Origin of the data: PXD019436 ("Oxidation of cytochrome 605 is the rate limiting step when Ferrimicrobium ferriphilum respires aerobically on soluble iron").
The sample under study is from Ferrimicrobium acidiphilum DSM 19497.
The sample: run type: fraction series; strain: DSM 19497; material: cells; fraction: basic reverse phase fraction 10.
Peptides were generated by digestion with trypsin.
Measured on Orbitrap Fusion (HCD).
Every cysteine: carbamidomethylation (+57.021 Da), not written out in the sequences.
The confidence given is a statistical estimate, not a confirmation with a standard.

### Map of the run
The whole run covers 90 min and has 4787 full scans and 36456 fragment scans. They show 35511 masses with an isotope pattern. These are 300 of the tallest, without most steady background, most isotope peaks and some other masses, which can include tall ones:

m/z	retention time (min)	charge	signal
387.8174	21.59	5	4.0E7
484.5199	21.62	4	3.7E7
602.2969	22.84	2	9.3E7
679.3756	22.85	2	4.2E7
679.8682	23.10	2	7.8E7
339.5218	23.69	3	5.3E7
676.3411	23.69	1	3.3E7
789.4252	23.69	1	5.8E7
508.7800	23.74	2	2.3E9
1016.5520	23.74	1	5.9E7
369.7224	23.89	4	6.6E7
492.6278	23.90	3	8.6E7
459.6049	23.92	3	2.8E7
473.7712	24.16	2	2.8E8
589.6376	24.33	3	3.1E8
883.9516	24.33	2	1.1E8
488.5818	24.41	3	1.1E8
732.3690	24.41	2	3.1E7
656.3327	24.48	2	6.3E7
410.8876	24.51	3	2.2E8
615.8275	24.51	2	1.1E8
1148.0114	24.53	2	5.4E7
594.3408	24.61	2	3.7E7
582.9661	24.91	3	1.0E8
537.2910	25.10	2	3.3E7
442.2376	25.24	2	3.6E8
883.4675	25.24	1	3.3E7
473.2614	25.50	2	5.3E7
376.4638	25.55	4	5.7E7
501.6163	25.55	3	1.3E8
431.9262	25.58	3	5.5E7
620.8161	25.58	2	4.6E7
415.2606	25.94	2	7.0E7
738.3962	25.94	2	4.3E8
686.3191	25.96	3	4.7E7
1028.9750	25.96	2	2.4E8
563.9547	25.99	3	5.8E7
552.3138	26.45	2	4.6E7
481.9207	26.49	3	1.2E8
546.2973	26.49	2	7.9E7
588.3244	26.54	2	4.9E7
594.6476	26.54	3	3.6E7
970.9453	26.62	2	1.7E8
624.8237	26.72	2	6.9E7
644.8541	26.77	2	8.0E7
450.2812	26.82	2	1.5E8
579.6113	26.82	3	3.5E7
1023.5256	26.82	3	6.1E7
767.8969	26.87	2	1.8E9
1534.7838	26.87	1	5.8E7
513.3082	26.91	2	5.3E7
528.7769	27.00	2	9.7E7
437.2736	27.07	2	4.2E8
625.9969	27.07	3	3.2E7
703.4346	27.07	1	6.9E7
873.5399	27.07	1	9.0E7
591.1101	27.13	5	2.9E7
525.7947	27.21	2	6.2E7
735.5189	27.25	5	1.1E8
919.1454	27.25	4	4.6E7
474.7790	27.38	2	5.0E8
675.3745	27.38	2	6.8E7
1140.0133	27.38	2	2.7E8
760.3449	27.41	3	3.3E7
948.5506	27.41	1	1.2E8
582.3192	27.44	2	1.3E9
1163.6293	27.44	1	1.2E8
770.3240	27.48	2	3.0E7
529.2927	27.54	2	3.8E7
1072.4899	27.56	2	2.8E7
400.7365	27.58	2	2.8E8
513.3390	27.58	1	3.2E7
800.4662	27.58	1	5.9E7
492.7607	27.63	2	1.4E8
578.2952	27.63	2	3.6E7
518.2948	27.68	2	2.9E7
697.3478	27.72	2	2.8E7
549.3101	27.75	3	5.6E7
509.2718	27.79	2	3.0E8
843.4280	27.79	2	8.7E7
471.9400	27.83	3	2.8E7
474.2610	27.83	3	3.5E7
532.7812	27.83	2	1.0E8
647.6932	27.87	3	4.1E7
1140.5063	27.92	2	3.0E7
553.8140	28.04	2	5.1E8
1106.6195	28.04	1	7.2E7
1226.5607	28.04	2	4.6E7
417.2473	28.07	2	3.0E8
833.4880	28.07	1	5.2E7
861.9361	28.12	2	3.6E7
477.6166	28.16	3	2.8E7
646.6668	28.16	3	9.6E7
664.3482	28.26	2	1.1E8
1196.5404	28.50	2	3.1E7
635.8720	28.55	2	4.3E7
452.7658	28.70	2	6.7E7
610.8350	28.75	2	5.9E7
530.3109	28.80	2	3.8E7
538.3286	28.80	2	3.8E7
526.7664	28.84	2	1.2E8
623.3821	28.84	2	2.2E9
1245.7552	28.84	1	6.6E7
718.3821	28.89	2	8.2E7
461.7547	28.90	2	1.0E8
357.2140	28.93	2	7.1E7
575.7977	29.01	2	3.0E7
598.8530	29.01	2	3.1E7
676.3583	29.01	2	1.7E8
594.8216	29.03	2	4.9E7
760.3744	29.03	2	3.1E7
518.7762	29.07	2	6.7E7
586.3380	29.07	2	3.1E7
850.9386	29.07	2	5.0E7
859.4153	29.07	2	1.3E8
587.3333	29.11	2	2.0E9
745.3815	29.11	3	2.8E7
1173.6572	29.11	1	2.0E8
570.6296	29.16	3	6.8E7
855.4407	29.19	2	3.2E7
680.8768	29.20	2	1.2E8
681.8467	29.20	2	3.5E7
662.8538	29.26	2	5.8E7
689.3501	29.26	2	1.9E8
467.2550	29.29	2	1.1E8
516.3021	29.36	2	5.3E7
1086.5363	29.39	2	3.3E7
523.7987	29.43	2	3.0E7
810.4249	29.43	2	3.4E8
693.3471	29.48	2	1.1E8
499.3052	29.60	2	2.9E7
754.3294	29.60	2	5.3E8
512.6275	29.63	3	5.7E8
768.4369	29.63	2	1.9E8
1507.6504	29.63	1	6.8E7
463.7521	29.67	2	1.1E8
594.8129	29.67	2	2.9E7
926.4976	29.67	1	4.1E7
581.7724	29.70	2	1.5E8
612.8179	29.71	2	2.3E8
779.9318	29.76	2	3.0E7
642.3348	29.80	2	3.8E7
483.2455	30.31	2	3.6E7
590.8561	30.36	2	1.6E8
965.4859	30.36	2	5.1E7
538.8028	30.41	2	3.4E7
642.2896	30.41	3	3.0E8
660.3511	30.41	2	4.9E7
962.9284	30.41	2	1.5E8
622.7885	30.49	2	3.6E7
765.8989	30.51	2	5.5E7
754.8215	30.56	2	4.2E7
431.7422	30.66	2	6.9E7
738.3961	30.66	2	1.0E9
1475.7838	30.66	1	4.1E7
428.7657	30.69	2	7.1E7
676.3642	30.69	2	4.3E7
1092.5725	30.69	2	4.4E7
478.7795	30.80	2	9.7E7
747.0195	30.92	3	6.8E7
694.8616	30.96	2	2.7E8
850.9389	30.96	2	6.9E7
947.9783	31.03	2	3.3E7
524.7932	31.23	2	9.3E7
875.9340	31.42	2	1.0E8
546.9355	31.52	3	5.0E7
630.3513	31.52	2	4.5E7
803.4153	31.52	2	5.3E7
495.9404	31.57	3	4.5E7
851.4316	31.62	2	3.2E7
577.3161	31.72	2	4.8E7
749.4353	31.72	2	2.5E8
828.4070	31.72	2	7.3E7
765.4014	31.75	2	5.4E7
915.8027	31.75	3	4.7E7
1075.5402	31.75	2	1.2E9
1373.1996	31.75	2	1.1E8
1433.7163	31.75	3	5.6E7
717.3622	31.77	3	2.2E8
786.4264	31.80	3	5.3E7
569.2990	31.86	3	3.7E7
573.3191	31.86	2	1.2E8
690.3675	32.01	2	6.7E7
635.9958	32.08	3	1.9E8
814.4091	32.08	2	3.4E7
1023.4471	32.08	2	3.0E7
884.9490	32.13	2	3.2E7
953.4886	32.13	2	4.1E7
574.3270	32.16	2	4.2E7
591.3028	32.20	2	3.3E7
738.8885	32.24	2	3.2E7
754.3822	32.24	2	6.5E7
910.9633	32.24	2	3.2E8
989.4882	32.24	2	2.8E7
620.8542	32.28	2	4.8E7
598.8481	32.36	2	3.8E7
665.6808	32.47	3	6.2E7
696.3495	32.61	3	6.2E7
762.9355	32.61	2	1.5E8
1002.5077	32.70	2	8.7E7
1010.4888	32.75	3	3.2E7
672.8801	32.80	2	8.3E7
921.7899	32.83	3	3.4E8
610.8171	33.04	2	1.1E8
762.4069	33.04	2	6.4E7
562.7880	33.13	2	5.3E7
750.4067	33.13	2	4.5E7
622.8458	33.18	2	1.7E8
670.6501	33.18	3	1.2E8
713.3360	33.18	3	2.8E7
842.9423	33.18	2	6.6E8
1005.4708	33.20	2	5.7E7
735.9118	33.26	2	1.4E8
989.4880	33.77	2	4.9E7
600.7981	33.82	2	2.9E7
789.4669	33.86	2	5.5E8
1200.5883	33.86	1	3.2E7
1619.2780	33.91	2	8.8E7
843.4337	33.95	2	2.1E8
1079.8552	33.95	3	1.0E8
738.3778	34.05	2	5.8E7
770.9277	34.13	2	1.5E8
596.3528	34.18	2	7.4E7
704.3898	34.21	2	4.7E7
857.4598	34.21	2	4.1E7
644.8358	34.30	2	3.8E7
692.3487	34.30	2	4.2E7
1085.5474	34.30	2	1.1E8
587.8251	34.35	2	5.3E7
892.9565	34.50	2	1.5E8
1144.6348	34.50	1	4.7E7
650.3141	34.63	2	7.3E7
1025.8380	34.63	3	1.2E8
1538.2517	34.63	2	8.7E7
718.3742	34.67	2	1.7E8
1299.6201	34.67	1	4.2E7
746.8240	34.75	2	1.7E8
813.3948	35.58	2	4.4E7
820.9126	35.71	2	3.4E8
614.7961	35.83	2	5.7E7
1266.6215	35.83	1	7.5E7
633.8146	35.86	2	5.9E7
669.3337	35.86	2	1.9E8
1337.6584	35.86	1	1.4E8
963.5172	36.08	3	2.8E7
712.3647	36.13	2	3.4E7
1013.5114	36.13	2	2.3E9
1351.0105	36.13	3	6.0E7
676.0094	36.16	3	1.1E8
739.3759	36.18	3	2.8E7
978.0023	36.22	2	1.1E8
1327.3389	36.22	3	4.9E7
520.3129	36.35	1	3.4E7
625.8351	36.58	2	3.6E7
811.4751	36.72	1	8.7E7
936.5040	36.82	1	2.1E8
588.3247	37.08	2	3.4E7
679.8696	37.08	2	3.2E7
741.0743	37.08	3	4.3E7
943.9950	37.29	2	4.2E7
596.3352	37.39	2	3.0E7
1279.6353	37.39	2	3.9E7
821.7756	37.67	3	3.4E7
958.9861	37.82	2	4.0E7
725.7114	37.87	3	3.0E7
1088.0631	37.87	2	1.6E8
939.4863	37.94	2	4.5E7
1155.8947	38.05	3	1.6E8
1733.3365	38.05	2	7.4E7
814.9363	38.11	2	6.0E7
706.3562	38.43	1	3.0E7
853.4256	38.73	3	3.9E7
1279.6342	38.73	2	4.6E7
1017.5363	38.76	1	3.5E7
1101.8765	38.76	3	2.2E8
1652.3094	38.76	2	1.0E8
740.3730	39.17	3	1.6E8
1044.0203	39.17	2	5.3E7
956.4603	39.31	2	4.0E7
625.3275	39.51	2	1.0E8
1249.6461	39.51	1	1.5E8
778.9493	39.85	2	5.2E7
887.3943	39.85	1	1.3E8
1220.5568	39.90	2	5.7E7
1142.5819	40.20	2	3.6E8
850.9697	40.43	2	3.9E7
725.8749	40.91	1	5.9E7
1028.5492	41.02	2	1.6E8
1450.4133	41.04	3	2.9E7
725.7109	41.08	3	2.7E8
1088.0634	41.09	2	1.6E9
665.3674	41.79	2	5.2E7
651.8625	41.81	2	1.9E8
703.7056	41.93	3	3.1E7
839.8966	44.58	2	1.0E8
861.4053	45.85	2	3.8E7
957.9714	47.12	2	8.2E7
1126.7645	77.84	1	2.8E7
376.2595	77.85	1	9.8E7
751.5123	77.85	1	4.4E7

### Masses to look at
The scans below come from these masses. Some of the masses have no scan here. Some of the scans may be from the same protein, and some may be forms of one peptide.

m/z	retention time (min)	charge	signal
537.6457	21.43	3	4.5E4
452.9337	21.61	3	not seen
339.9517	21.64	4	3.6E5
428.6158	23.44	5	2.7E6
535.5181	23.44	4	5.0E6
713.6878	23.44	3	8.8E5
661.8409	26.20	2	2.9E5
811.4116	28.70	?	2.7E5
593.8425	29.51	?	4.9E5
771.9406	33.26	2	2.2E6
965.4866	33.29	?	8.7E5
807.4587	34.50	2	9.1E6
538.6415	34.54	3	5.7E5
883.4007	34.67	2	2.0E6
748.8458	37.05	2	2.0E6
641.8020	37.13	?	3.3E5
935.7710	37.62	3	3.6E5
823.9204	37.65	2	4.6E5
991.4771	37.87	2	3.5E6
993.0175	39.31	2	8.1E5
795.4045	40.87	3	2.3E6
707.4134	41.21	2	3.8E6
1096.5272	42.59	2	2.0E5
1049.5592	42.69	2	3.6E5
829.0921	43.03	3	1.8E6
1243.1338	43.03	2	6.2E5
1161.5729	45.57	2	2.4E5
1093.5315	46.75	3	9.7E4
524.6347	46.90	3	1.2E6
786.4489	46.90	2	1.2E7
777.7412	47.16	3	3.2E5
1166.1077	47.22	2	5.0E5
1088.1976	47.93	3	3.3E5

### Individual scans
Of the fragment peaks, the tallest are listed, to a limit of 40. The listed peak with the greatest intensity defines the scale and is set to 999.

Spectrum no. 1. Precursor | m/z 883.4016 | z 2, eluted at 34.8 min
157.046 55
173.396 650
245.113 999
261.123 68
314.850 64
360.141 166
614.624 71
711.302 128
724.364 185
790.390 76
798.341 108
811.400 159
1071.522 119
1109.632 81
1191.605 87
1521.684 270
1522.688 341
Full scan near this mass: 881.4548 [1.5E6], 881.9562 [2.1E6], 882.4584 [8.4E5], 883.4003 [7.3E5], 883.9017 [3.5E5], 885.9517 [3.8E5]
Assignments: y(2) +PE 245.11, y(3) +D 360.14, b(6) 724.36, b(7) +S 811.40, b(9) +PY 1071.52, b(13) 1521.68, internal PY 261.12, internal PYFSTD 711.30, b(13) M+1 1522.69
Rank 1: FDKGYISPYFSTDPE, probability 90%
Protein: Chaperonin GroEL (groL2, A0A0D8FWT3)

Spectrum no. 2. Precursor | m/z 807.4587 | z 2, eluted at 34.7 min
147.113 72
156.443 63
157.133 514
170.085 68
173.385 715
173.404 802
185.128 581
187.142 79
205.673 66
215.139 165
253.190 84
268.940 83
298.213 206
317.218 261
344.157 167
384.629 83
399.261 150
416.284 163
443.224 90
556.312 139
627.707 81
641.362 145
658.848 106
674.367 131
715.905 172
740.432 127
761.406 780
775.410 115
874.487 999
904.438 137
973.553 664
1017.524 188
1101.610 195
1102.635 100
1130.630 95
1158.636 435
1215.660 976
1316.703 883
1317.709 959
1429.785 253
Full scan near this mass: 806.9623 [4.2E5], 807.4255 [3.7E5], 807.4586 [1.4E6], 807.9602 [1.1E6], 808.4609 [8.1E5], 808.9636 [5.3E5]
Assignments: y(1) +K 147.11, y(3) +GL 317.22, y(4) +V 416.28, y(6) +EE 674.37, y(7) +S 761.41, y(8) +I 874.49, y(9) +V 973.55, y(10) +Q 1101.61, y(11) +G 1158.64, y(12) +G 1215.66, y(13) +T 1316.70, y(13)²⁺ 658.85, y(14) +L 1429.79, b(2) +AI 185.13, b(3) +L 298.21, b(4) +T 399.26, b(7) +GGQ 641.36, b(8) +V 740.43, a(2) 157.13, internal LT-CO 187.14, internal LT 215.14, internal TGGQ 344.16, y(13) M+1 1317.71
Rank 1: AILTGGQVISEEVGLK, probability 99%
Protein: Chaperonin GroEL (groL2, A0A0D8FWT3)

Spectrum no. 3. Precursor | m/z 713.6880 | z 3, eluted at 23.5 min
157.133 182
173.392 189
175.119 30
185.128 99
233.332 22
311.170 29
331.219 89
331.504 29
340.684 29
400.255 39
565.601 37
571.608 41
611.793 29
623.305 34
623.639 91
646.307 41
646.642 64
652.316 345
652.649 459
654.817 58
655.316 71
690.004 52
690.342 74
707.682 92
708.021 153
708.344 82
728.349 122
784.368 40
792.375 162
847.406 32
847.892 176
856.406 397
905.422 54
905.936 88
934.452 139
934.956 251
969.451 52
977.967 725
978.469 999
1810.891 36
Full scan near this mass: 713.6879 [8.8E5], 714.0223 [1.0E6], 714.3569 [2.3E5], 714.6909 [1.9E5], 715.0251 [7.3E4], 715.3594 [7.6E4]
Assignments: y(1) +R 175.12, y(2) +R 331.22, y(5)²⁺ +HPD 340.68, y(10)²⁺ 654.82, y(11)²⁺ +F 728.35, y(12)²⁺ +Q 792.38, y(13)²⁺ +Q 856.41, y(14) +V 1810.89, y(14)²⁺ 905.94, y(15)²⁺ +G 934.45, y(15)³⁺ 623.31, y(16)²⁺ +S 977.97, y(16)³⁺ 652.32, y(17)³⁺ +L 690.00, b(2) +AL 185.13, b(15)²⁺ 847.41, y(10)-NH3²⁺ 646.31, y(13)-NH3²⁺ 847.89, y(16)-NH3²⁺ 969.45, b(4)-H2O 311.17, a(2) 157.13, precursor-H2O³⁺ 707.68, precursor-NH3³⁺ 708.02, y(16)³⁺ M+1 652.65, y(10)²⁺ M+1 655.32, y(17)³⁺ M+1 690.34, y(15)²⁺ M+1 934.96, y(16)²⁺ M+1 978.47
Rank 1: ALSGVQQFSHFQEHPDRR, probability 99%
Protein: ER-bound oxygenase mpaB/mpaB'/Rubber oxygenase catalytic domain-containing protein (FEAC_25090, A0A0D8FU16)

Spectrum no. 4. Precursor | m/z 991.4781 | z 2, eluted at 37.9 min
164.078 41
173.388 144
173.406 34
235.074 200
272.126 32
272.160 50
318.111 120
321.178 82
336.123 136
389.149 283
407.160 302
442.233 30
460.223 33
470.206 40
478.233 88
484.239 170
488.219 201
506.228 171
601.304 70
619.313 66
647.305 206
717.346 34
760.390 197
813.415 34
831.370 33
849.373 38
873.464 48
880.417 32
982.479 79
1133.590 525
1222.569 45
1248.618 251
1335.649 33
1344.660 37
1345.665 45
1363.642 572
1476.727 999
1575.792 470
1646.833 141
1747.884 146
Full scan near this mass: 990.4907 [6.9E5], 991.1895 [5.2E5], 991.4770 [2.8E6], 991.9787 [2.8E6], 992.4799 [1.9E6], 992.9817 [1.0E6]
Assignments: y(3) +SSK 321.18, y(4) +Y 484.24, y(5) +Y 647.31, y(6) +L 760.39, y(7) +I 873.46, y(9) +PY 1133.59, y(10) +D 1248.62, y(11) +D 1363.64, y(12) +L 1476.73, y(13) +V 1575.79, y(14) +A 1646.83, y(15) +T 1747.88, b(2) +SM(+15.99) 235.07, b(3) +T 336.12, b(4) +A 407.16, b(5) +V 506.23, b(6) +L 619.31, b(8) +DD 849.37, b(11) +PYI 1222.57, b(12) +L 1335.65, b(3)-CH4SO 272.13, b(3)-H2O 318.11, b(4)-H2O 389.15, b(5)-CH4SO 442.23, b(5)-H2O 488.22, b(6)-H2O 601.30, a(5) 478.23, precursor-H2O²⁺ 982.48, internal TAV 272.16, internal PYILYY 813.42
Rank 1: SM(+15.99)TAVLDDPYILYYSSK, probability 99%
Protein: Chaperonin GroEL (groL2, A0A0D8FWT3)

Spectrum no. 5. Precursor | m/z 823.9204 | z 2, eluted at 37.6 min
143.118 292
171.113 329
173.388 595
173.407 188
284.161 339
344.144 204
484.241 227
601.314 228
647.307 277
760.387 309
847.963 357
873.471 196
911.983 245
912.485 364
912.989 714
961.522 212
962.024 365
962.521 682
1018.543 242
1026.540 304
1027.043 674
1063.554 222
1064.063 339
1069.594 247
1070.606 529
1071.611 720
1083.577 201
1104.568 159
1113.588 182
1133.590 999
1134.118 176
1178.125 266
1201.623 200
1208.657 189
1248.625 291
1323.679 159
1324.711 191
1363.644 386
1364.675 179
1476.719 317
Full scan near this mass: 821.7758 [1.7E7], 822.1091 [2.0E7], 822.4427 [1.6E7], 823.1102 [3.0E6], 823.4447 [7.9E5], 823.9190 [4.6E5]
Compared with scan 4, the neutral mass is about 335.12 Da lighter. Recurring here: scan 4's y(4), y(5), y(6), y(7), y(9), y(10), y(11) and y(12). Moved by the same mass: scan 4's b(5) to 171.11 (b(2) here).
Assignments: y(4) 484.24, y(5) +Y 647.31, y(6) +L 760.39, y(7) +I 873.47, y(9) +PY 1133.59, y(10) +D 1248.63, y(11) +D 1363.64, y(12) +L 1476.72, b(2) +AV 171.11, a(2) 143.12, internal LDD 344.14
Rank 1: AVLDDPYILYYSSK, probability 99%
Protein: Chaperonin GroEL (groL2, A0A0D8FWT3)

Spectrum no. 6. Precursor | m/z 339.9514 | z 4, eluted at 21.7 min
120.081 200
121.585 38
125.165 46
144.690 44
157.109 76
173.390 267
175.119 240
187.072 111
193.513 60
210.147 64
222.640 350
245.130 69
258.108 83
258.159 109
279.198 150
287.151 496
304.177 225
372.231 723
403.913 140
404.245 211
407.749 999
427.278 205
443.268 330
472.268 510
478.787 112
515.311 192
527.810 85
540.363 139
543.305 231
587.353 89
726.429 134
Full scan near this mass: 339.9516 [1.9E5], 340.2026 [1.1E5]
Assignments: y(1) +R 175.12, y(4)²⁺ +IIR 279.20, y(6)²⁺ +GE 372.23, y(7)²⁺ +A 407.75, y(8)²⁺ +A 443.27, y(9)²⁺ +A 478.79, y(11)³⁺ +RP 403.91, b(2) +FR 304.18, b(4) +PA 472.27, b(5) +A 543.31, y(1)-H2O 157.11, y(3)-NH3 427.28, y(4)-NH3 540.36, y(6)-NH3 726.43, b(2)-NH3 287.15, a(5) 515.31, internal GE 187.07, internal AGE 258.11, immonium F 120.08
Rank 1: FRPAAAGEIIRR, probability 99%
Protein: Potassium-transporting ATPase ATP-binding subunit (kdpB2, A0A0D8FT20)

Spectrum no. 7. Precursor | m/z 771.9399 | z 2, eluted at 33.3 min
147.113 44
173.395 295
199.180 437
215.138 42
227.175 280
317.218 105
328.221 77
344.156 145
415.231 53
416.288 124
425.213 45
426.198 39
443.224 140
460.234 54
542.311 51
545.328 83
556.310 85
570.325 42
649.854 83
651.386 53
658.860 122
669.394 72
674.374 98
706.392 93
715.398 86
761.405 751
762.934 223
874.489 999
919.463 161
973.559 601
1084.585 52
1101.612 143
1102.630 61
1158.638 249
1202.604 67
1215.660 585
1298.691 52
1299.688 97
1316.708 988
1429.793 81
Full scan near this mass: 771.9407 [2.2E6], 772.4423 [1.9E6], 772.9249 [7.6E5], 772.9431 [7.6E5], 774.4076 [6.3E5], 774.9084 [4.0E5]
Compared with scan 2, this peptide measures about 71.04 Da lighter. The peaks in common include scan 2's y(8), y(9), y(10), y(11), y(12), y(13), y(13)²⁺ and y(14). Moved by the same mass: that scan's b(3) to 227.18 (b(2) here), b(4) to 328.22 (b(3) here), b(7) to 570.33 (b(6) here), b(8) to 669.39 (b(7) here).
Assignments: y(1) +K 147.11, y(3) +GL 317.22, y(4) +V 416.29, y(5) +E 545.33, y(6) +E 674.37, y(7) +S 761.41, y(8) +I 874.49, y(9) +V 973.56, y(10) +Q 1101.61, y(11) +G 1158.64, y(12) +G 1215.66, y(13) +T 1316.71, y(13)²⁺ 658.86, y(14) +L 1429.79, y(14)²⁺ 715.40, b(2) +IL 227.18, b(3) +T 328.22, b(6) +GGQ 570.33, b(7) +V 669.39, y(10)-NH3 1084.59, y(10)-H2O²⁺ 542.31, y(13)-H2O 1298.69, y(13)-NH3 1299.69, y(13)-H2O²⁺ 649.85, y(14)-H2O²⁺ 706.39, b(7)-H2O 651.39, a(2) 199.18, precursor-H2O²⁺ 762.93, internal LT 215.14, internal TGGQ 344.16
Rank 1: ILTGGQVISEEVGLK, probability 99%
Protein: Chaperonin GroEL (groL2, A0A0D8FWT3)

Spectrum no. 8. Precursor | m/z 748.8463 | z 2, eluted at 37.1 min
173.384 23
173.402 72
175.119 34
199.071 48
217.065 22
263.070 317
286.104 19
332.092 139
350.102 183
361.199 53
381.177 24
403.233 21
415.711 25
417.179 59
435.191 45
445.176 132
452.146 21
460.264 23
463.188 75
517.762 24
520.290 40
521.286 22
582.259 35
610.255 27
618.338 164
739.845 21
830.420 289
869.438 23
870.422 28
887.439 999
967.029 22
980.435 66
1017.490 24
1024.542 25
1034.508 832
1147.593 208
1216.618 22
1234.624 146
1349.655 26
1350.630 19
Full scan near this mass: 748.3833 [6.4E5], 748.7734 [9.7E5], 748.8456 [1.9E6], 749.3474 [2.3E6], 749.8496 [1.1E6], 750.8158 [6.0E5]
Assignments: y(1) +R 175.12, y(2) +W 361.20, y(3) +V 460.26, y(5) +SA 618.34, y(7) +PD 830.42, y(7)²⁺ 415.71, y(8) +G 887.44, y(9) +F 1034.51, y(9)²⁺ 517.76, y(10) +L 1147.59, y(11) +S 1234.62, y(12) +D 1349.66, b(2) +M(+15.99)D 263.07, b(3) +S 350.10, b(4) +L 463.19, b(5) +F 610.26, y(8)-H2O 869.44, y(8)-NH3 870.42, y(9)-NH3 1017.49, y(11)-H2O 1216.62, b(2)-CH4SO 199.07, b(3)-CH4SO 286.10, b(3)-H2O 332.09, b(4)-H2O 445.18, a(4) 435.19, a(5) 582.26, precursor-H2O²⁺ 739.85, internal FGPD 417.18
Rank 1: M(+15.99)DSLFGPDSAVWR, probability 99%
Protein: ER-bound oxygenase mpaB/mpaB'/Rubber oxygenase catalytic domain-containing protein (FEAC_25090, A0A0D8FU16)

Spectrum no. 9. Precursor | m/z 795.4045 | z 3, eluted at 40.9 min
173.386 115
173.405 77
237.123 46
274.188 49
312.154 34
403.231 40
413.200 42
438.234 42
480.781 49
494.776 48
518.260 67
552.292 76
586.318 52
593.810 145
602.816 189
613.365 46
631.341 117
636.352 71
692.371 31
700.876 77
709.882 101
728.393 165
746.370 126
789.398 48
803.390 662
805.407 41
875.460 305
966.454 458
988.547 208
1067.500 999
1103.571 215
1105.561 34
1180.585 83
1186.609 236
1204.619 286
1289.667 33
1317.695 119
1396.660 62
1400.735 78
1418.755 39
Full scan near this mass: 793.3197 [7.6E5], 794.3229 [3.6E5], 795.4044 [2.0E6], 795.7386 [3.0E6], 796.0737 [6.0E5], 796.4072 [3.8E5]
Assignments: y(2) +VR 274.19, y(3) +E 403.23, y(4) +D 518.26, y(5) +I 631.34, y(6) +D 746.37, y(7) +G 803.39, y(8) +Y 966.45, y(9) +T 1067.50, y(10) +I 1180.59, y(12) +DT 1396.66, b(5) 613.37, b(6) +D 728.39, b(7) +F 875.46, b(7)²⁺ 438.23, b(8) +I 988.55, b(8)²⁺ 494.78, b(9) +D 1103.57, b(9)²⁺ 552.29, b(10) +T 1204.62, b(10)²⁺ 602.82, b(11) +I 1317.70, b(12) +T 1418.76, b(12)²⁺ 709.88, b(19)²⁺ 1105.56, b(10)-H2O 1186.61, b(10)-H2O²⁺ 593.81, b(12)-H2O 1400.74, b(12)-H2O²⁺ 700.88, precursor-H2O³⁺ 789.40
Rank 1: LRETIDFIDTITYGDIDEVR, probability 99%
Protein: ER-bound oxygenase mpaB/mpaB'/Rubber oxygenase catalytic domain-containing protein (FEAC_25090, A0A0D8FU16)

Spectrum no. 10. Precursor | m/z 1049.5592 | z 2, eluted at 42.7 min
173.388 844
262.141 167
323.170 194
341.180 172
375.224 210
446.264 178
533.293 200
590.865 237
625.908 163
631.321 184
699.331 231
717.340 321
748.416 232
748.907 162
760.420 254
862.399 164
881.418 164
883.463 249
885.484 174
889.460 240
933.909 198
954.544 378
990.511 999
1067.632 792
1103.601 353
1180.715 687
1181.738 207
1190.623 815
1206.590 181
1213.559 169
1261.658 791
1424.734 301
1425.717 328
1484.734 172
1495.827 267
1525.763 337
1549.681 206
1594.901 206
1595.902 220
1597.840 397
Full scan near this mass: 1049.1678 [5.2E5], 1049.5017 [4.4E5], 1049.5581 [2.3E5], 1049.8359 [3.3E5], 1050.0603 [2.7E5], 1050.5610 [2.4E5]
Assignments: y(15) 1595.90, b(6) 631.32, b(9) +PLL 954.54, b(10) +I 1067.63, b(11) +I 1180.72, b(11)²⁺ 590.87, b(14) +AED 1495.83, b(14)²⁺ 748.42, b(15) +V 1594.90
Rank 1: VMQSGKPLLIIAEDVDGEAL, probability 90%
Protein: Chaperonin GroEL (groL2, A0A0D8FWT3)

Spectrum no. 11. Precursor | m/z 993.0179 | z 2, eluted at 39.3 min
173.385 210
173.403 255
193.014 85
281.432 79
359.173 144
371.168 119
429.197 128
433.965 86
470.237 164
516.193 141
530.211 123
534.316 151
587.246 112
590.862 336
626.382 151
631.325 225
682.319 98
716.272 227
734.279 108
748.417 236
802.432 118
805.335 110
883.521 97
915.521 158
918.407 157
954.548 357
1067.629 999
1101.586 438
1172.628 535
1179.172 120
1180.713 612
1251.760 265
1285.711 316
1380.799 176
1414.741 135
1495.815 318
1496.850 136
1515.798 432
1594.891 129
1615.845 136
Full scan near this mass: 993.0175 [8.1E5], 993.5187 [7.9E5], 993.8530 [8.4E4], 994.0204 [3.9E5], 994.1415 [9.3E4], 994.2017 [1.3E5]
Against scan 10, the neutral mass is about 113.08 Da lighter. The peaks in common include scan 10's b(6), b(9), b(10), b(11), b(11)²⁺, b(14), b(14)²⁺ and b(15).
Assignments: y(7) 734.28, y(8) +A 805.34, y(9) +I 918.41, b(3) +VMQ 359.17, b(6) +SGK 631.33, b(9) +PLL 954.55, b(10) +I 1067.63, b(10)²⁺ 534.32, b(11) +I 1180.71, b(11)²⁺ 590.86, b(12) +A 1251.76, b(12)²⁺ 626.38, b(13) +E 1380.80, b(14) +D 1495.82, b(14)²⁺ 748.42, b(15) +V 1594.89, y(7)-H2O 716.27, internal IAED 429.20
Rank 1: VMQSGKPLLIIAEDVDGEA, probability 99%
Protein: Chaperonin GroEL (groL2, A0A0D8FWT3)

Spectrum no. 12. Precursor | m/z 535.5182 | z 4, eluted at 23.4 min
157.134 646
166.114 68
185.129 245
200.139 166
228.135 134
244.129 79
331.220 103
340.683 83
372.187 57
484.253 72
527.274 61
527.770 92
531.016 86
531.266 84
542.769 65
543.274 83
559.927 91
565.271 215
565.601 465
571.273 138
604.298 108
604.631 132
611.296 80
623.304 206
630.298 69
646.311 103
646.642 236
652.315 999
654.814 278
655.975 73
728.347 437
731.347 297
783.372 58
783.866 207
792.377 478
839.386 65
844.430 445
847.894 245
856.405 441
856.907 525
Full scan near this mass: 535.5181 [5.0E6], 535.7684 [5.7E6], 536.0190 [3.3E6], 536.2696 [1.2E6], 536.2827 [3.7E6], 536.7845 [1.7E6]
The same neutral mass as scan 3, at another charge and at about the same time. The peaks in common include that scan's y(2), y(5)²⁺, y(10)²⁺, y(11)²⁺, y(12)²⁺, y(13)²⁺, y(15)³⁺ and y(16)³⁺.
Assignments: y(2) +RR 331.22, y(2)²⁺ 166.11, y(5)²⁺ +HPD 340.68, y(8)²⁺ +FQE 542.77, y(9)²⁺ +H 611.30, y(10)²⁺ +S 654.81, y(11)²⁺ +F 728.35, y(12)²⁺ +Q 792.38, y(13)²⁺ +Q 856.41, y(13)³⁺ 571.27, y(14)³⁺ +V 604.30, y(15)³⁺ +G 623.30, y(16)³⁺ +S 652.32, b(2) +AL 185.13, b(15)³⁺ 565.27, y(12)-H2O²⁺ 783.37, y(12)-NH3²⁺ 783.87, y(13)-NH3²⁺ 847.89, a(2) 157.13, precursor-H2O⁴⁺ 531.02, precursor-NH3⁴⁺ 531.27, internal VQ-CO 200.14, internal VQ 228.14, internal SGV 244.13, internal SGVQ 372.19, y(8)²⁺ M+1 543.27, y(14)³⁺ M+1 604.63, y(13)²⁺ M+1 856.91
Rank 1: ALSGVQQFSHFQEHPDRR, probability 99%
Protein: ER-bound oxygenase mpaB/mpaB'/Rubber oxygenase catalytic domain-containing protein (FEAC_25090, A0A0D8FU16)

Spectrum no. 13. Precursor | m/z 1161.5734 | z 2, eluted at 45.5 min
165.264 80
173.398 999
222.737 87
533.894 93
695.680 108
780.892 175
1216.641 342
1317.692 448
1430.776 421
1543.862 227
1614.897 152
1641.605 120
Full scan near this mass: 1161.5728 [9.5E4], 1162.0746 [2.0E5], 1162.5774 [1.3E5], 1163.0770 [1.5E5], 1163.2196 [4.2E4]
Assignments: y(12) 1216.64, y(13) +T 1317.69, y(14) +L 1430.78, y(15) +I 1543.86, y(16) +A 1614.90
Rank 1: AMMQDMAILTGGQ(+0.98)VISEEVGLK, probability 50%
Protein: Chaperonin GroEL (groL2, A0A0D8FWT3), if the peptide is right

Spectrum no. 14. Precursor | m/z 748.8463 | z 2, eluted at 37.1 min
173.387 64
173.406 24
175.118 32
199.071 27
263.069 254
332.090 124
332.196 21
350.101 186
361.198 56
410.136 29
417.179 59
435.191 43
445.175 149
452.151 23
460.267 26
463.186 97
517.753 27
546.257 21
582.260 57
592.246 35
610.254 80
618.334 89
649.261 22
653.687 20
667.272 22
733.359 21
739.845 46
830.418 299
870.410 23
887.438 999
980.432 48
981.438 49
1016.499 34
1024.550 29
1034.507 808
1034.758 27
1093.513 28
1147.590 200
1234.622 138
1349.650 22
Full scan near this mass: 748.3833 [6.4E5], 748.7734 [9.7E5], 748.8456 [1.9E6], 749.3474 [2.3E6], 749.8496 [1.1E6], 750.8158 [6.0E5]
Same precursor as scan 8 and at about the same time. Recurring here: scan 8's y(5), y(7), y(8), y(9), y(9)²⁺, y(10), y(11) and y(12).
Assignments: y(1) +R 175.12, y(2) +W 361.20, y(3) +V 460.27, y(5) +SA 618.33, y(6) +D 733.36, y(7) +P 830.42, y(8) +G 887.44, y(9) +F 1034.51, y(9)²⁺ 517.75, y(10) +L 1147.59, y(11) +S 1234.62, y(12) +D 1349.65, b(2) +M(+15.99)D 263.07, b(3) +S 350.10, b(4) +L 463.19, b(5) +F 610.25, b(6) +G 667.27, y(8)-NH3 870.41, y(9)-H2O 1016.50, b(2)-CH4SO 199.07, b(3)-H2O 332.09, b(4)-H2O 445.18, b(5)-CH4SO 546.26, b(5)-H2O 592.25, b(6)-H2O 649.26, a(4) 435.19, a(5) 582.26, precursor-H2O²⁺ 739.85, internal FGPD 417.18
Rank 1: M(+15.99)DSLFGPDSAVWR, probability 99%
Protein: ER-bound oxygenase mpaB/mpaB'/Rubber oxygenase catalytic domain-containing protein (FEAC_25090, A0A0D8FU16)

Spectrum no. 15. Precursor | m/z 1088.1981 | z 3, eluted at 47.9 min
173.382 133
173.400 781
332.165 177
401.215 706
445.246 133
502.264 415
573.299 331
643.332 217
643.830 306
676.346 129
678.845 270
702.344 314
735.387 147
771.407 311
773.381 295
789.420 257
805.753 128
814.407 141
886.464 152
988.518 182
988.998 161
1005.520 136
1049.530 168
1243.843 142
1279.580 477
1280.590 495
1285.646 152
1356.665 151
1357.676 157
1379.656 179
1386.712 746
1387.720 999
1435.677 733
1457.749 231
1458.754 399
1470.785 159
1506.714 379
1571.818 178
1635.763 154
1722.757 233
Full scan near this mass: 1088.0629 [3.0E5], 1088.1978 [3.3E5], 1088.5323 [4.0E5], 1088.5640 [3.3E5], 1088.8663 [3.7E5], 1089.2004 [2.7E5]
Assignments: y(3) +PER 401.22, y(4) +T 502.26, y(5) +A 573.30, y(6) +E 702.34, y(7) +A 773.38, y(8) +L 886.46, y(9) +Y 1049.53, y(11) +DD 1279.58, y(13) +GV 1435.68, y(14) +A 1506.71, y(15) +E 1635.76, b(3) +TVM 332.17, b(4) +I 445.25, b(13) 1285.65, y(11) M+1 1280.59
Rank 1: TVMITGDNPLTAAAIASEAGVDDYLAEATPER, probability 99%
Protein: Potassium-transporting ATPase ATP-binding subunit (kdpB2, A0A0D8FT20)

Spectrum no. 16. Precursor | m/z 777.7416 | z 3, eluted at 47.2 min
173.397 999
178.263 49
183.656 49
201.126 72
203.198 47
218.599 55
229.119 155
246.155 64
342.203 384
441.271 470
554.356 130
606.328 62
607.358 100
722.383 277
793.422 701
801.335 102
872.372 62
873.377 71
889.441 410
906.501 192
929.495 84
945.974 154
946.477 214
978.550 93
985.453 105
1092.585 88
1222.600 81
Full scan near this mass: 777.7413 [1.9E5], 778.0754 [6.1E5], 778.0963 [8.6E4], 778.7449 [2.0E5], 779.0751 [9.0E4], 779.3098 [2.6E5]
Assignments: y(2) +AR 246.16, y(5) +YVV 607.36, y(6) +D 722.38, y(7) +A 793.42, y(8) +I 906.50, y(17)²⁺ 889.44, y(18)²⁺ +I 945.97, b(2) +DL 229.12, b(3) +L 342.20, b(4) +V 441.27, b(5) +I 554.36, a(2) 201.13, y(18)²⁺ M+1 946.48
Rank 1: DLLVIPSVSGEEDAIADYVVAR, probability 90%
Protein: Succinyl-diaminopimelate desuccinylase (dapE1, A0A0D8FVS3)

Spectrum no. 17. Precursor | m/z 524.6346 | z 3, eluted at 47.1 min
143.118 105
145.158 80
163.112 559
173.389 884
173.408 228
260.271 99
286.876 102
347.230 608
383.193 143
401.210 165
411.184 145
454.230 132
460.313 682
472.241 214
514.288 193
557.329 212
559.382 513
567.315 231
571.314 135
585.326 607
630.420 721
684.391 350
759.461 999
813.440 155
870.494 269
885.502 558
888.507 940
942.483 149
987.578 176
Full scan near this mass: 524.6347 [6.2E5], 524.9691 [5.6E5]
Assignments: y(3) +SLK 347.23, y(4) +L 460.31, y(5) +V 559.38, y(6) +A 630.42, y(7) +E 759.46, y(8) +E 888.51, y(9) +V 987.58, b(4) 401.21, b(5) +L 514.29, b(6) +A 585.33, b(7) +V 684.39, b(8) +E 813.44, b(9) +E 942.48, y(8)-H2O 870.49, b(4)-H2O 383.19, b(6)-H2O 567.32, a(6) 557.33
Rank 1: TGIELAVEEAVLSLK, probability 99%
Protein: Chaperonin GroEL (groL2, A0A0D8FWT3)

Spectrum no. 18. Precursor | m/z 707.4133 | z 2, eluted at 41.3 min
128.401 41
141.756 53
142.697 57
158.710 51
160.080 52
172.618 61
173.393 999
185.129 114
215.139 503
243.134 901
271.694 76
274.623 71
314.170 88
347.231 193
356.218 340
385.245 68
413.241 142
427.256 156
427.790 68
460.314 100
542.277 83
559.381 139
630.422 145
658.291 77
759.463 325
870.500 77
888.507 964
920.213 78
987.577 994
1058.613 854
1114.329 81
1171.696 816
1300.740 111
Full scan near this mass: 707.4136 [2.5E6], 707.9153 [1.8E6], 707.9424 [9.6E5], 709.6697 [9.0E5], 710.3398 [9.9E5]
Against scan 17, the neutral mass is about 158.07 Da lighter. The peaks in common include scan 17's y(3), y(4), y(5), y(6), y(7), y(8) and y(9). Shifted by that mass: scan 17's b(4) to 243.13 (b(2) here), b(5) to 356.22 (b(3) here), b(6) to 427.26 (b(4) here).
Assignments: y(3) +SLK 347.23, y(4) +L 460.31, y(5) +V 559.38, y(6) +A 630.42, y(7) +E 759.46, y(8) +E 888.51, y(9) +V 987.58, y(10) +A 1058.61, y(11) +L 1171.70, y(12) +E 1300.74, b(2) +IE 243.13, b(3) +L 356.22, b(4) +A 427.26, y(8)-H2O 870.50, a(2) 215.14, internal LA 185.13, internal ELA 314.17, internal ELAV 413.24
Rank 1: IELAVEEAVLSLK, probability 99%
Protein: Chaperonin GroEL (groL2, A0A0D8FWT3)

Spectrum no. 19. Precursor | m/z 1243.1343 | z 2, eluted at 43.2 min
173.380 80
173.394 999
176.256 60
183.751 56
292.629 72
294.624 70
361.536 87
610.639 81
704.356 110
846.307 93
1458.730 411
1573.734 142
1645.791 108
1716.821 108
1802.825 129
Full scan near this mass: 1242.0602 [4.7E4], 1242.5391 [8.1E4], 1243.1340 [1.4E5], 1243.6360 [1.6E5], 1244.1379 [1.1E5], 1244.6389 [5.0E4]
Assignments: y(6) 704.36, y(13) 1458.73, y(14) +D 1573.73, y(17) +SAA 1802.83
Rank 1: IAQVASISAADPEVGQMISEAIER, probability 60%
Protein: Chaperonin GroEL (groL2, A0A0D8FWT3), if the peptide is right

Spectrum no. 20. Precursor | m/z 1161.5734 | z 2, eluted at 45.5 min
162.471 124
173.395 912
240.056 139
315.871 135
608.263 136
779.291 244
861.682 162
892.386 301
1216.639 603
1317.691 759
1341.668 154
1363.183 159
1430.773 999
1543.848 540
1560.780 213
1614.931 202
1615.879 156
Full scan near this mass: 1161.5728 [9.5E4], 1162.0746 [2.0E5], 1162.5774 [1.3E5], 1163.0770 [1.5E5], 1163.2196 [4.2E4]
Assignments: y(12) 1216.64, y(13) +T 1317.69, y(14) +L 1430.77, y(15) +I 1543.85, b(7) 779.29, b(8) +I 892.39
Rank 1: AMMQDMAILTGGQ(+0.98)VISEEVGLK, probability 50%
Protein: Chaperonin GroEL (groL2, A0A0D8FWT3), if the peptide is right

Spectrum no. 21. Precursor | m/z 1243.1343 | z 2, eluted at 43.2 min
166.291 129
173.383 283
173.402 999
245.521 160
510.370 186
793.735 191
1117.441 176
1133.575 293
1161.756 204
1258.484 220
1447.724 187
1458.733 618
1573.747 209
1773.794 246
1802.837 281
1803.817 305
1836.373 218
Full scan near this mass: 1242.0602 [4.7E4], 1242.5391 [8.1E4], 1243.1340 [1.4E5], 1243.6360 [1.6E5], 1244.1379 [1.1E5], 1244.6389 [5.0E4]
Assignments: y(10) 1133.58, y(13) +PEV 1458.73, y(14) +D 1573.75, y(17) +SAA 1802.84
Rank 1: IAQVASISAADPEVGQMISEAIER, probability 60%
Protein: Chaperonin GroEL (groL2, A0A0D8FWT3), if the peptide is right

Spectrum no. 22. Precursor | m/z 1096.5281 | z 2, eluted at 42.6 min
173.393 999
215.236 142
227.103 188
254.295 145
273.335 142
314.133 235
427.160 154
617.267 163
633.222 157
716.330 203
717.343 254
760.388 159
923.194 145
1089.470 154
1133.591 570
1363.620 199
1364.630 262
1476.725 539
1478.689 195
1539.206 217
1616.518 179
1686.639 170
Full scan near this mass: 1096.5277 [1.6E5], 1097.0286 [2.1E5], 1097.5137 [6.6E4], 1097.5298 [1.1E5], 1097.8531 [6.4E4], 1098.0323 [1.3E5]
Relative to scan 5, this peptide measures about 545.22 Da heavier. Recurring here: that scan's y(6), y(9) and y(12). Moved by the same mass: scan 5's b(2) to 716.33 (b(7) here).
Assignments: y(6) 760.39, y(9) +PYI 1133.59, y(12) +LDD 1476.73, b(2) +PE 227.10, b(3) +S 314.13, b(6) +MTA 617.27, b(7) +V 716.33, b(4)-H2O 427.16
Rank 1: PESMTAVLDDPYILYYSSK, probability 90%
Protein: Chaperonin GroEL (groL2, A0A0D8FWT3)

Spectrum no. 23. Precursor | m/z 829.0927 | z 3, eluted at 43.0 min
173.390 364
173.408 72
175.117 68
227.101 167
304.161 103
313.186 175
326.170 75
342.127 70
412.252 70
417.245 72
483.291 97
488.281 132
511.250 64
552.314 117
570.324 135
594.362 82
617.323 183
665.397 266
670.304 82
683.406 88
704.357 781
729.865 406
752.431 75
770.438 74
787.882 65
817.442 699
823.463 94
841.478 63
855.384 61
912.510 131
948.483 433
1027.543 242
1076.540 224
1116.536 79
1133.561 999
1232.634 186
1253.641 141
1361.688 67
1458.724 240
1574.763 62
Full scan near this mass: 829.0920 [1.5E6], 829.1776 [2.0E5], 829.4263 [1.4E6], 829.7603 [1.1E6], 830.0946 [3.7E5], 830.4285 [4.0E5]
Assignments: y(1) +R 175.12, y(2) +E 304.16, y(3) +I 417.25, y(4) +A 488.28, y(5) +E 617.32, y(6) +S 704.36, y(7) +I 817.44, y(8) +M 948.48, y(9) +Q 1076.54, y(10) +G 1133.56, y(11) +V 1232.63, y(12) +E 1361.69, y(13) +P 1458.72, y(13)²⁺ 729.87, b(3) +IAQ 313.19, b(4) +V 412.25, b(5) +A 483.29, b(6) +S 570.32, b(7) +I 683.41, b(8) +S 770.44, b(9) +A 841.48, b(10) +A 912.51, b(11) +D 1027.54, b(13) +PE 1253.64, y(10)-NH3 1116.54, b(6)-H2O 552.31, b(7)-H2O 665.40, b(8)-H2O 752.43, b(9)-H2O 823.46, internal PE 227.10, internal PEV 326.17, internal DPE 342.13, internal PEVGQ 511.25
Rank 1: IAQVASISAADPEVGQMISEAIER, probability 99%
Protein: Chaperonin GroEL (groL2, A0A0D8FWT3)

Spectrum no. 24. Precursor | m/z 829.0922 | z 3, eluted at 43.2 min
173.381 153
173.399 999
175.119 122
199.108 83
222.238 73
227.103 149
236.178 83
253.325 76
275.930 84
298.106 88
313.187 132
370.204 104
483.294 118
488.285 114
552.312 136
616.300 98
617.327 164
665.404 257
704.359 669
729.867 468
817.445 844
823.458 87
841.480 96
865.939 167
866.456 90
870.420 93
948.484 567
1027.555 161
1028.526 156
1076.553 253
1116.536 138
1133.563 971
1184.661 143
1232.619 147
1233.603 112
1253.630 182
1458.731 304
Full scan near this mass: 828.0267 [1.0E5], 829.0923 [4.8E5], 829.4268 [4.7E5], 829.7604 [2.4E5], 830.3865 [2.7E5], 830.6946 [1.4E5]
Same precursor as scan 23 and at about the same time. The peaks in common include that scan's y(6), y(7), y(8), y(9), y(10), y(11), y(13) and y(13)²⁺.
Assignments: y(1) +R 175.12, y(4) +AIE 488.29, y(5) +E 617.33, y(6) +S 704.36, y(7) +I 817.45, y(8) +M 948.48, y(9) +Q 1076.55, y(10) +G 1133.56, y(11) +V 1232.62, y(13) +PE 1458.73, y(13)²⁺ 729.87, b(3) +IAQ 313.19, b(5) +VA 483.29, b(9) 841.48, b(11) +AD 1027.56, b(13) +PE 1253.63, y(10)-NH3 1116.54, b(6)-H2O 552.31, b(7)-H2O 665.40, b(9)-H2O 823.46, internal PE-CO 199.11, internal PE 227.10
Rank 1: IAQVASISAADPEVGQMISEAIER, probability 99%
Protein: Chaperonin GroEL (groL2, A0A0D8FWT3)

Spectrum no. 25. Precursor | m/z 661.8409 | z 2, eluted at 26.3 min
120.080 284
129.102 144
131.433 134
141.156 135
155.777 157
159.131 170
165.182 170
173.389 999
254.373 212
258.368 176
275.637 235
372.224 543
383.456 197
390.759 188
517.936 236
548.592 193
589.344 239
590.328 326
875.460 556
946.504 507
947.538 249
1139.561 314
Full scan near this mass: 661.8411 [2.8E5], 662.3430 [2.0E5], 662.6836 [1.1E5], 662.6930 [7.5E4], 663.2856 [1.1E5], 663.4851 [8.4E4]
Assignments: y(3) +PQK 372.22, y(5) +FA 590.33, y(8) +GEV 875.46, y(9) +A 946.50, y(1)-H2O 129.10, immonium F 120.08
Rank 1: FTQAGEVFAPQK, probability 90%
Protein: Glycerate 2-kinase (garK, A0A0D8FWE6)

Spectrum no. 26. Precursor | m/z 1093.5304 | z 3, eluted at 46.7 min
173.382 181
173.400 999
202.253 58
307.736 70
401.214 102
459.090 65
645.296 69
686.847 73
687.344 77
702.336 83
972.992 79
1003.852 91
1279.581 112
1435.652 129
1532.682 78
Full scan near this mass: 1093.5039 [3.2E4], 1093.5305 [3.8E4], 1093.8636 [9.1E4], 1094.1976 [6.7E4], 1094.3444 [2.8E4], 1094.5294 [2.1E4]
Compared with scan 15, this peptide measures about 16.00 Da heavier. Recurring here: that scan's y(3), y(6), y(11) and y(13).
Assignments: y(3) +PER 401.21, y(6) +EAT 702.34, y(11) 1279.58, y(13) +GV 1435.65
Rank 1: TVM(+15.99)ITGDNPLTAAAIASEAGVDDYLAEATPER, probability 60%
Protein: Potassium-transporting ATPase ATP-binding subunit (kdpB2, A0A0D8FT20), if the peptide is right

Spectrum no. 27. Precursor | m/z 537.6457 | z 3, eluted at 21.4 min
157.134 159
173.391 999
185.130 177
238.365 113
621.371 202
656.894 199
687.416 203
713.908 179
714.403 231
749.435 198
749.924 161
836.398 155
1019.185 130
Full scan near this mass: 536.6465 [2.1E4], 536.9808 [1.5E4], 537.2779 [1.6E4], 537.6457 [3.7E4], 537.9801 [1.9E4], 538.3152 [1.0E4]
Assignments: y(6) 687.42, y(12)²⁺ 621.37, y(13)²⁺ +A 656.89, y(14)²⁺ +N 713.91, y(15)²⁺ +A 749.44, b(2) +IA 185.13, a(2) 157.13
Rank 1: IANAGSTPLVVAQNKK, probability 90%
Protein: Potassium-transporting ATPase ATP-binding subunit (kdpB2, A0A0D8FT20)

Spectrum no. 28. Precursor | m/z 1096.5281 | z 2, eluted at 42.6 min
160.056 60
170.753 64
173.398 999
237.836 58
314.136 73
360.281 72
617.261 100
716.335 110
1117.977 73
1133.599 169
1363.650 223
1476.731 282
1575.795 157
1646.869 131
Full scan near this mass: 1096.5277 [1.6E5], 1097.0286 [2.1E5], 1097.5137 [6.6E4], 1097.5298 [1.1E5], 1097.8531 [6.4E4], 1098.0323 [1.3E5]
Same precursor as scan 22 and at about the same time. The peaks in common include that scan's b(3), b(6), b(7), y(9) and y(12).
Assignments: y(9) 1133.60, y(11) +DD 1363.65, y(12) +L 1476.73, y(13) +V 1575.80, y(14) +A 1646.87, b(3) +PES 314.14, b(6) +MTA 617.26, b(7) +V 716.34
Rank 1: PESMTAVLDDPYILYYSSK, probability 90%
Protein: Chaperonin GroEL (groL2, A0A0D8FWT3)

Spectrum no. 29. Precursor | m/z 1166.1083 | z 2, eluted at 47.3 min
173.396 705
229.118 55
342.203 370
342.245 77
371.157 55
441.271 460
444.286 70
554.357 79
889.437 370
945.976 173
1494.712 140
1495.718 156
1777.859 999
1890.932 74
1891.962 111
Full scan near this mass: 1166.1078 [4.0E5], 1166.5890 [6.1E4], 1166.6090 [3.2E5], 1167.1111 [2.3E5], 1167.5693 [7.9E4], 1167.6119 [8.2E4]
Same neutral mass as scan 16, at another charge and at about the same time. The peaks in common include that scan's b(2), b(3), b(4), b(5), y(17)²⁺ and y(18)²⁺.
Assignments: y(4) 444.29, y(14) 1494.71, y(17) +PSV 1777.86, y(17)²⁺ 889.44, y(18) +I 1890.93, y(18)²⁺ 945.98, b(2) +DL 229.12, b(3) +L 342.20, b(4) +V 441.27, b(5) +I 554.36, y(14) M+1 1495.72
Rank 1: DLLVIPSVSGEEDAIADYVVAR, probability 90%
Protein: Succinyl-diaminopimelate desuccinylase (dapE1, A0A0D8FVS3)

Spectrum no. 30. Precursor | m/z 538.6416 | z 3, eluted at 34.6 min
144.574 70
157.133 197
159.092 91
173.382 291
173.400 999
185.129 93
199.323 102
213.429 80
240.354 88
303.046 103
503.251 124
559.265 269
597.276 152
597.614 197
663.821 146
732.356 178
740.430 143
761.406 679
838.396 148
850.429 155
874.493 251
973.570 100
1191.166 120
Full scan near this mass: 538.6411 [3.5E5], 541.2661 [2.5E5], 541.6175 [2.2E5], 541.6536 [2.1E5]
Same neutral mass as scan 2, at another charge and at about the same time. Shared peaks include that scan's b(2), b(8), y(7), y(8) and y(9).
Assignments: y(7) 761.41, y(8) +I 874.49, y(9) +V 973.57, b(2) +AI 185.13, b(8) 740.43, a(2) 157.13
Rank 1: AILTGGQVISEEVGLK, probability 90%
Protein: Chaperonin GroEL (groL2, A0A0D8FWT3)

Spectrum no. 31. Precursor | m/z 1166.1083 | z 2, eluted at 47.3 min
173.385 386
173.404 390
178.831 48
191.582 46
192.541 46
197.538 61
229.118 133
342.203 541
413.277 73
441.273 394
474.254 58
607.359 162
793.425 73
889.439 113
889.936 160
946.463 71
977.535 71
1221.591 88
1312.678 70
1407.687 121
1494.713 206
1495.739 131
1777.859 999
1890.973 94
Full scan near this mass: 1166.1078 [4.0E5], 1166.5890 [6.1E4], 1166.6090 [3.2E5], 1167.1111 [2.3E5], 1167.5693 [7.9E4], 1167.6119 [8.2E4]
Same precursor as scan 29 and at about the same time. The peaks in common include scan 29's b(2), b(3), b(4), y(14), y(17), y(17)²⁺ and y(18).
Assignments: y(5) 607.36, y(7) +AD 793.43, y(9) +AI 977.54, y(11) +ED 1221.59, y(13) +GE 1407.69, y(14) +S 1494.71, y(17) +PSV 1777.86, y(17)²⁺ 889.44, y(18) +I 1890.97, b(2) +DL 229.12, b(3) +L 342.20, b(4) +V 441.27, a(4) 413.28, y(17)²⁺ M+1 889.94
Rank 1: DLLVIPSVSGEEDAIADYVVAR, probability 90%
Protein: Succinyl-diaminopimelate desuccinylase (dapE1, A0A0D8FVS3)

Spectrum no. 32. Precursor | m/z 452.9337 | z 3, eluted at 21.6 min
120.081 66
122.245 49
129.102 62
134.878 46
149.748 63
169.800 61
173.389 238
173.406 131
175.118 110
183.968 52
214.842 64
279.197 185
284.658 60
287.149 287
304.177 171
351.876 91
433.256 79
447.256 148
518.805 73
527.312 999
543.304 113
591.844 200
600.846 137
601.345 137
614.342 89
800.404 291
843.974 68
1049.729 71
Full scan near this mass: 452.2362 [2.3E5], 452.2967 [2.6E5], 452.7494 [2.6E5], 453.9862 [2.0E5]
The same neutral mass as scan 6, at another charge and at about the same time. The peaks in common include that scan's b(2), b(5), y(1) and y(4)²⁺.
Assignments: y(1) +R 175.12, y(4)²⁺ +IIR 279.20, y(10)²⁺ 527.31, y(10)³⁺ 351.88, b(2) +FR 304.18, b(5) +PAA 543.30, b(6) +A 614.34, b(8) +GE 800.40, b(11)²⁺ +IIR 591.84, y(10)-NH3²⁺ 518.81, b(2)-NH3 287.15, precursor-NH3³⁺ 447.26, immonium F 120.08
Rank 1: FRPAAAGEIIRR, probability 90%
Protein: Potassium-transporting ATPase ATP-binding subunit (kdpB2, A0A0D8FT20)

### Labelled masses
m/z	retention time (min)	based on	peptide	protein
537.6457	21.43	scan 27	IANAGSTPLVVAQNKK	kdpB2
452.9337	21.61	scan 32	FRPAAAGEIIRR	kdpB2
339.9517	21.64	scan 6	FRPAAAGEIIRR	kdpB2
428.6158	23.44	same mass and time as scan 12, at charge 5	ALSGVQQFSHFQEHPDRR	ER-bound oxygenase mpaB/mpaB'/Rubber oxygenase catalytic domain-containing protein (A0A0D8FU16)
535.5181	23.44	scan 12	ALSGVQQFSHFQEHPDRR	ER-bound oxygenase mpaB/mpaB'/Rubber oxygenase catalytic domain-containing protein (A0A0D8FU16)
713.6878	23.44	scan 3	ALSGVQQFSHFQEHPDRR	ER-bound oxygenase mpaB/mpaB'/Rubber oxygenase catalytic domain-containing protein (A0A0D8FU16)
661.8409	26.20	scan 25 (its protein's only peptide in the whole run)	FTQAGEVFAPQK	garK (rests on one peptide)
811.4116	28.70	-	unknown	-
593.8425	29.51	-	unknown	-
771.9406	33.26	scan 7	ILTGGQVISEEVGLK	groL2
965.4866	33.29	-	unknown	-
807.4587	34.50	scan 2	AILTGGQVISEEVGLK	groL2
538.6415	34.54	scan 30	AILTGGQVISEEVGLK	groL2
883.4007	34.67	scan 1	FDKGYISPYFSTDPE	groL2
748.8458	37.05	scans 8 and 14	M(+15.99)DSLFGPDSAVWR	ER-bound oxygenase mpaB/mpaB'/Rubber oxygenase catalytic domain-containing protein (A0A0D8FU16)
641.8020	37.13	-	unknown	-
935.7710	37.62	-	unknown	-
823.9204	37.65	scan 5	AVLDDPYILYYSSK	groL2
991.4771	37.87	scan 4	SM(+15.99)TAVLDDPYILYYSSK	groL2
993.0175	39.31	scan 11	VMQSGKPLLIIAEDVDGEA	groL2
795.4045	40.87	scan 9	LRETIDFIDTITYGDIDEVR	ER-bound oxygenase mpaB/mpaB'/Rubber oxygenase catalytic domain-containing protein (A0A0D8FU16)
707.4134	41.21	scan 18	IELAVEEAVLSLK	groL2
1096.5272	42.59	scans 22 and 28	PESMTAVLDDPYILYYSSK	groL2
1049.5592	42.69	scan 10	VMQSGKPLLIIAEDVDGEAL	groL2
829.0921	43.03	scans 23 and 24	IAQVASISAADPEVGQMISEAIER	groL2
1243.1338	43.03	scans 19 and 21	IAQVASISAADPEVGQMISEAIER (uncertain)	groL2, if the peptide is right
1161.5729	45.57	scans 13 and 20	AMMQDMAILTGGQ(+0.98)VISEEVGLK (uncertain)	groL2, if the peptide is right
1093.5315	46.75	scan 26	TVM(+15.99)ITGDNPLTAAAIASEAGVDDYLAEATPER (uncertain)	kdpB2, if the peptide is right
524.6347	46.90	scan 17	TGIELAVEEAVLSLK	groL2
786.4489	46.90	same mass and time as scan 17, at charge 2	TGIELAVEEAVLSLK	groL2
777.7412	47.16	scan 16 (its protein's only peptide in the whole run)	DLLVIPSVSGEEDAIADYVVAR	dapE1 (rests on one peptide)
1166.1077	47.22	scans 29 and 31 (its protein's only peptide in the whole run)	DLLVIPSVSGEEDAIADYVVAR	dapE1 (rests on one peptide)
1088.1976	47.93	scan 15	TVMITGDNPLTAAAIASEAGVDDYLAEATPER	kdpB2

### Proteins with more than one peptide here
- Scans 1, 2, 4, 5, 7, 10, 11, 17, 18, 22, 23, 24, 28 and 30: 11 peptides of Chaperonin GroEL (groL2, A0A0D8FWT3). These scans cover residues 117-131, 143-166, 193-224, 238-257 and 291-306 of its 541 residues. Scans 13, 19, 20 and 21 may belong here too.
- Scans 3, 8, 9, 12 and 14: 3 peptides of ER-bound oxygenase mpaB/mpaB'/Rubber oxygenase catalytic domain-containing protein (FEAC_25090, A0A0D8FU16). These scans cover residues 1-13 and 37-74 of its 265 residues.
- Scans 6, 15, 27 and 32: 3 peptides of Potassium-transporting ATPase ATP-binding subunit (kdpB2, A0A0D8FT20). These scans cover residues 420-435, 464-495 and 638-649 of its 679 residues. Scan 26 may belong here too.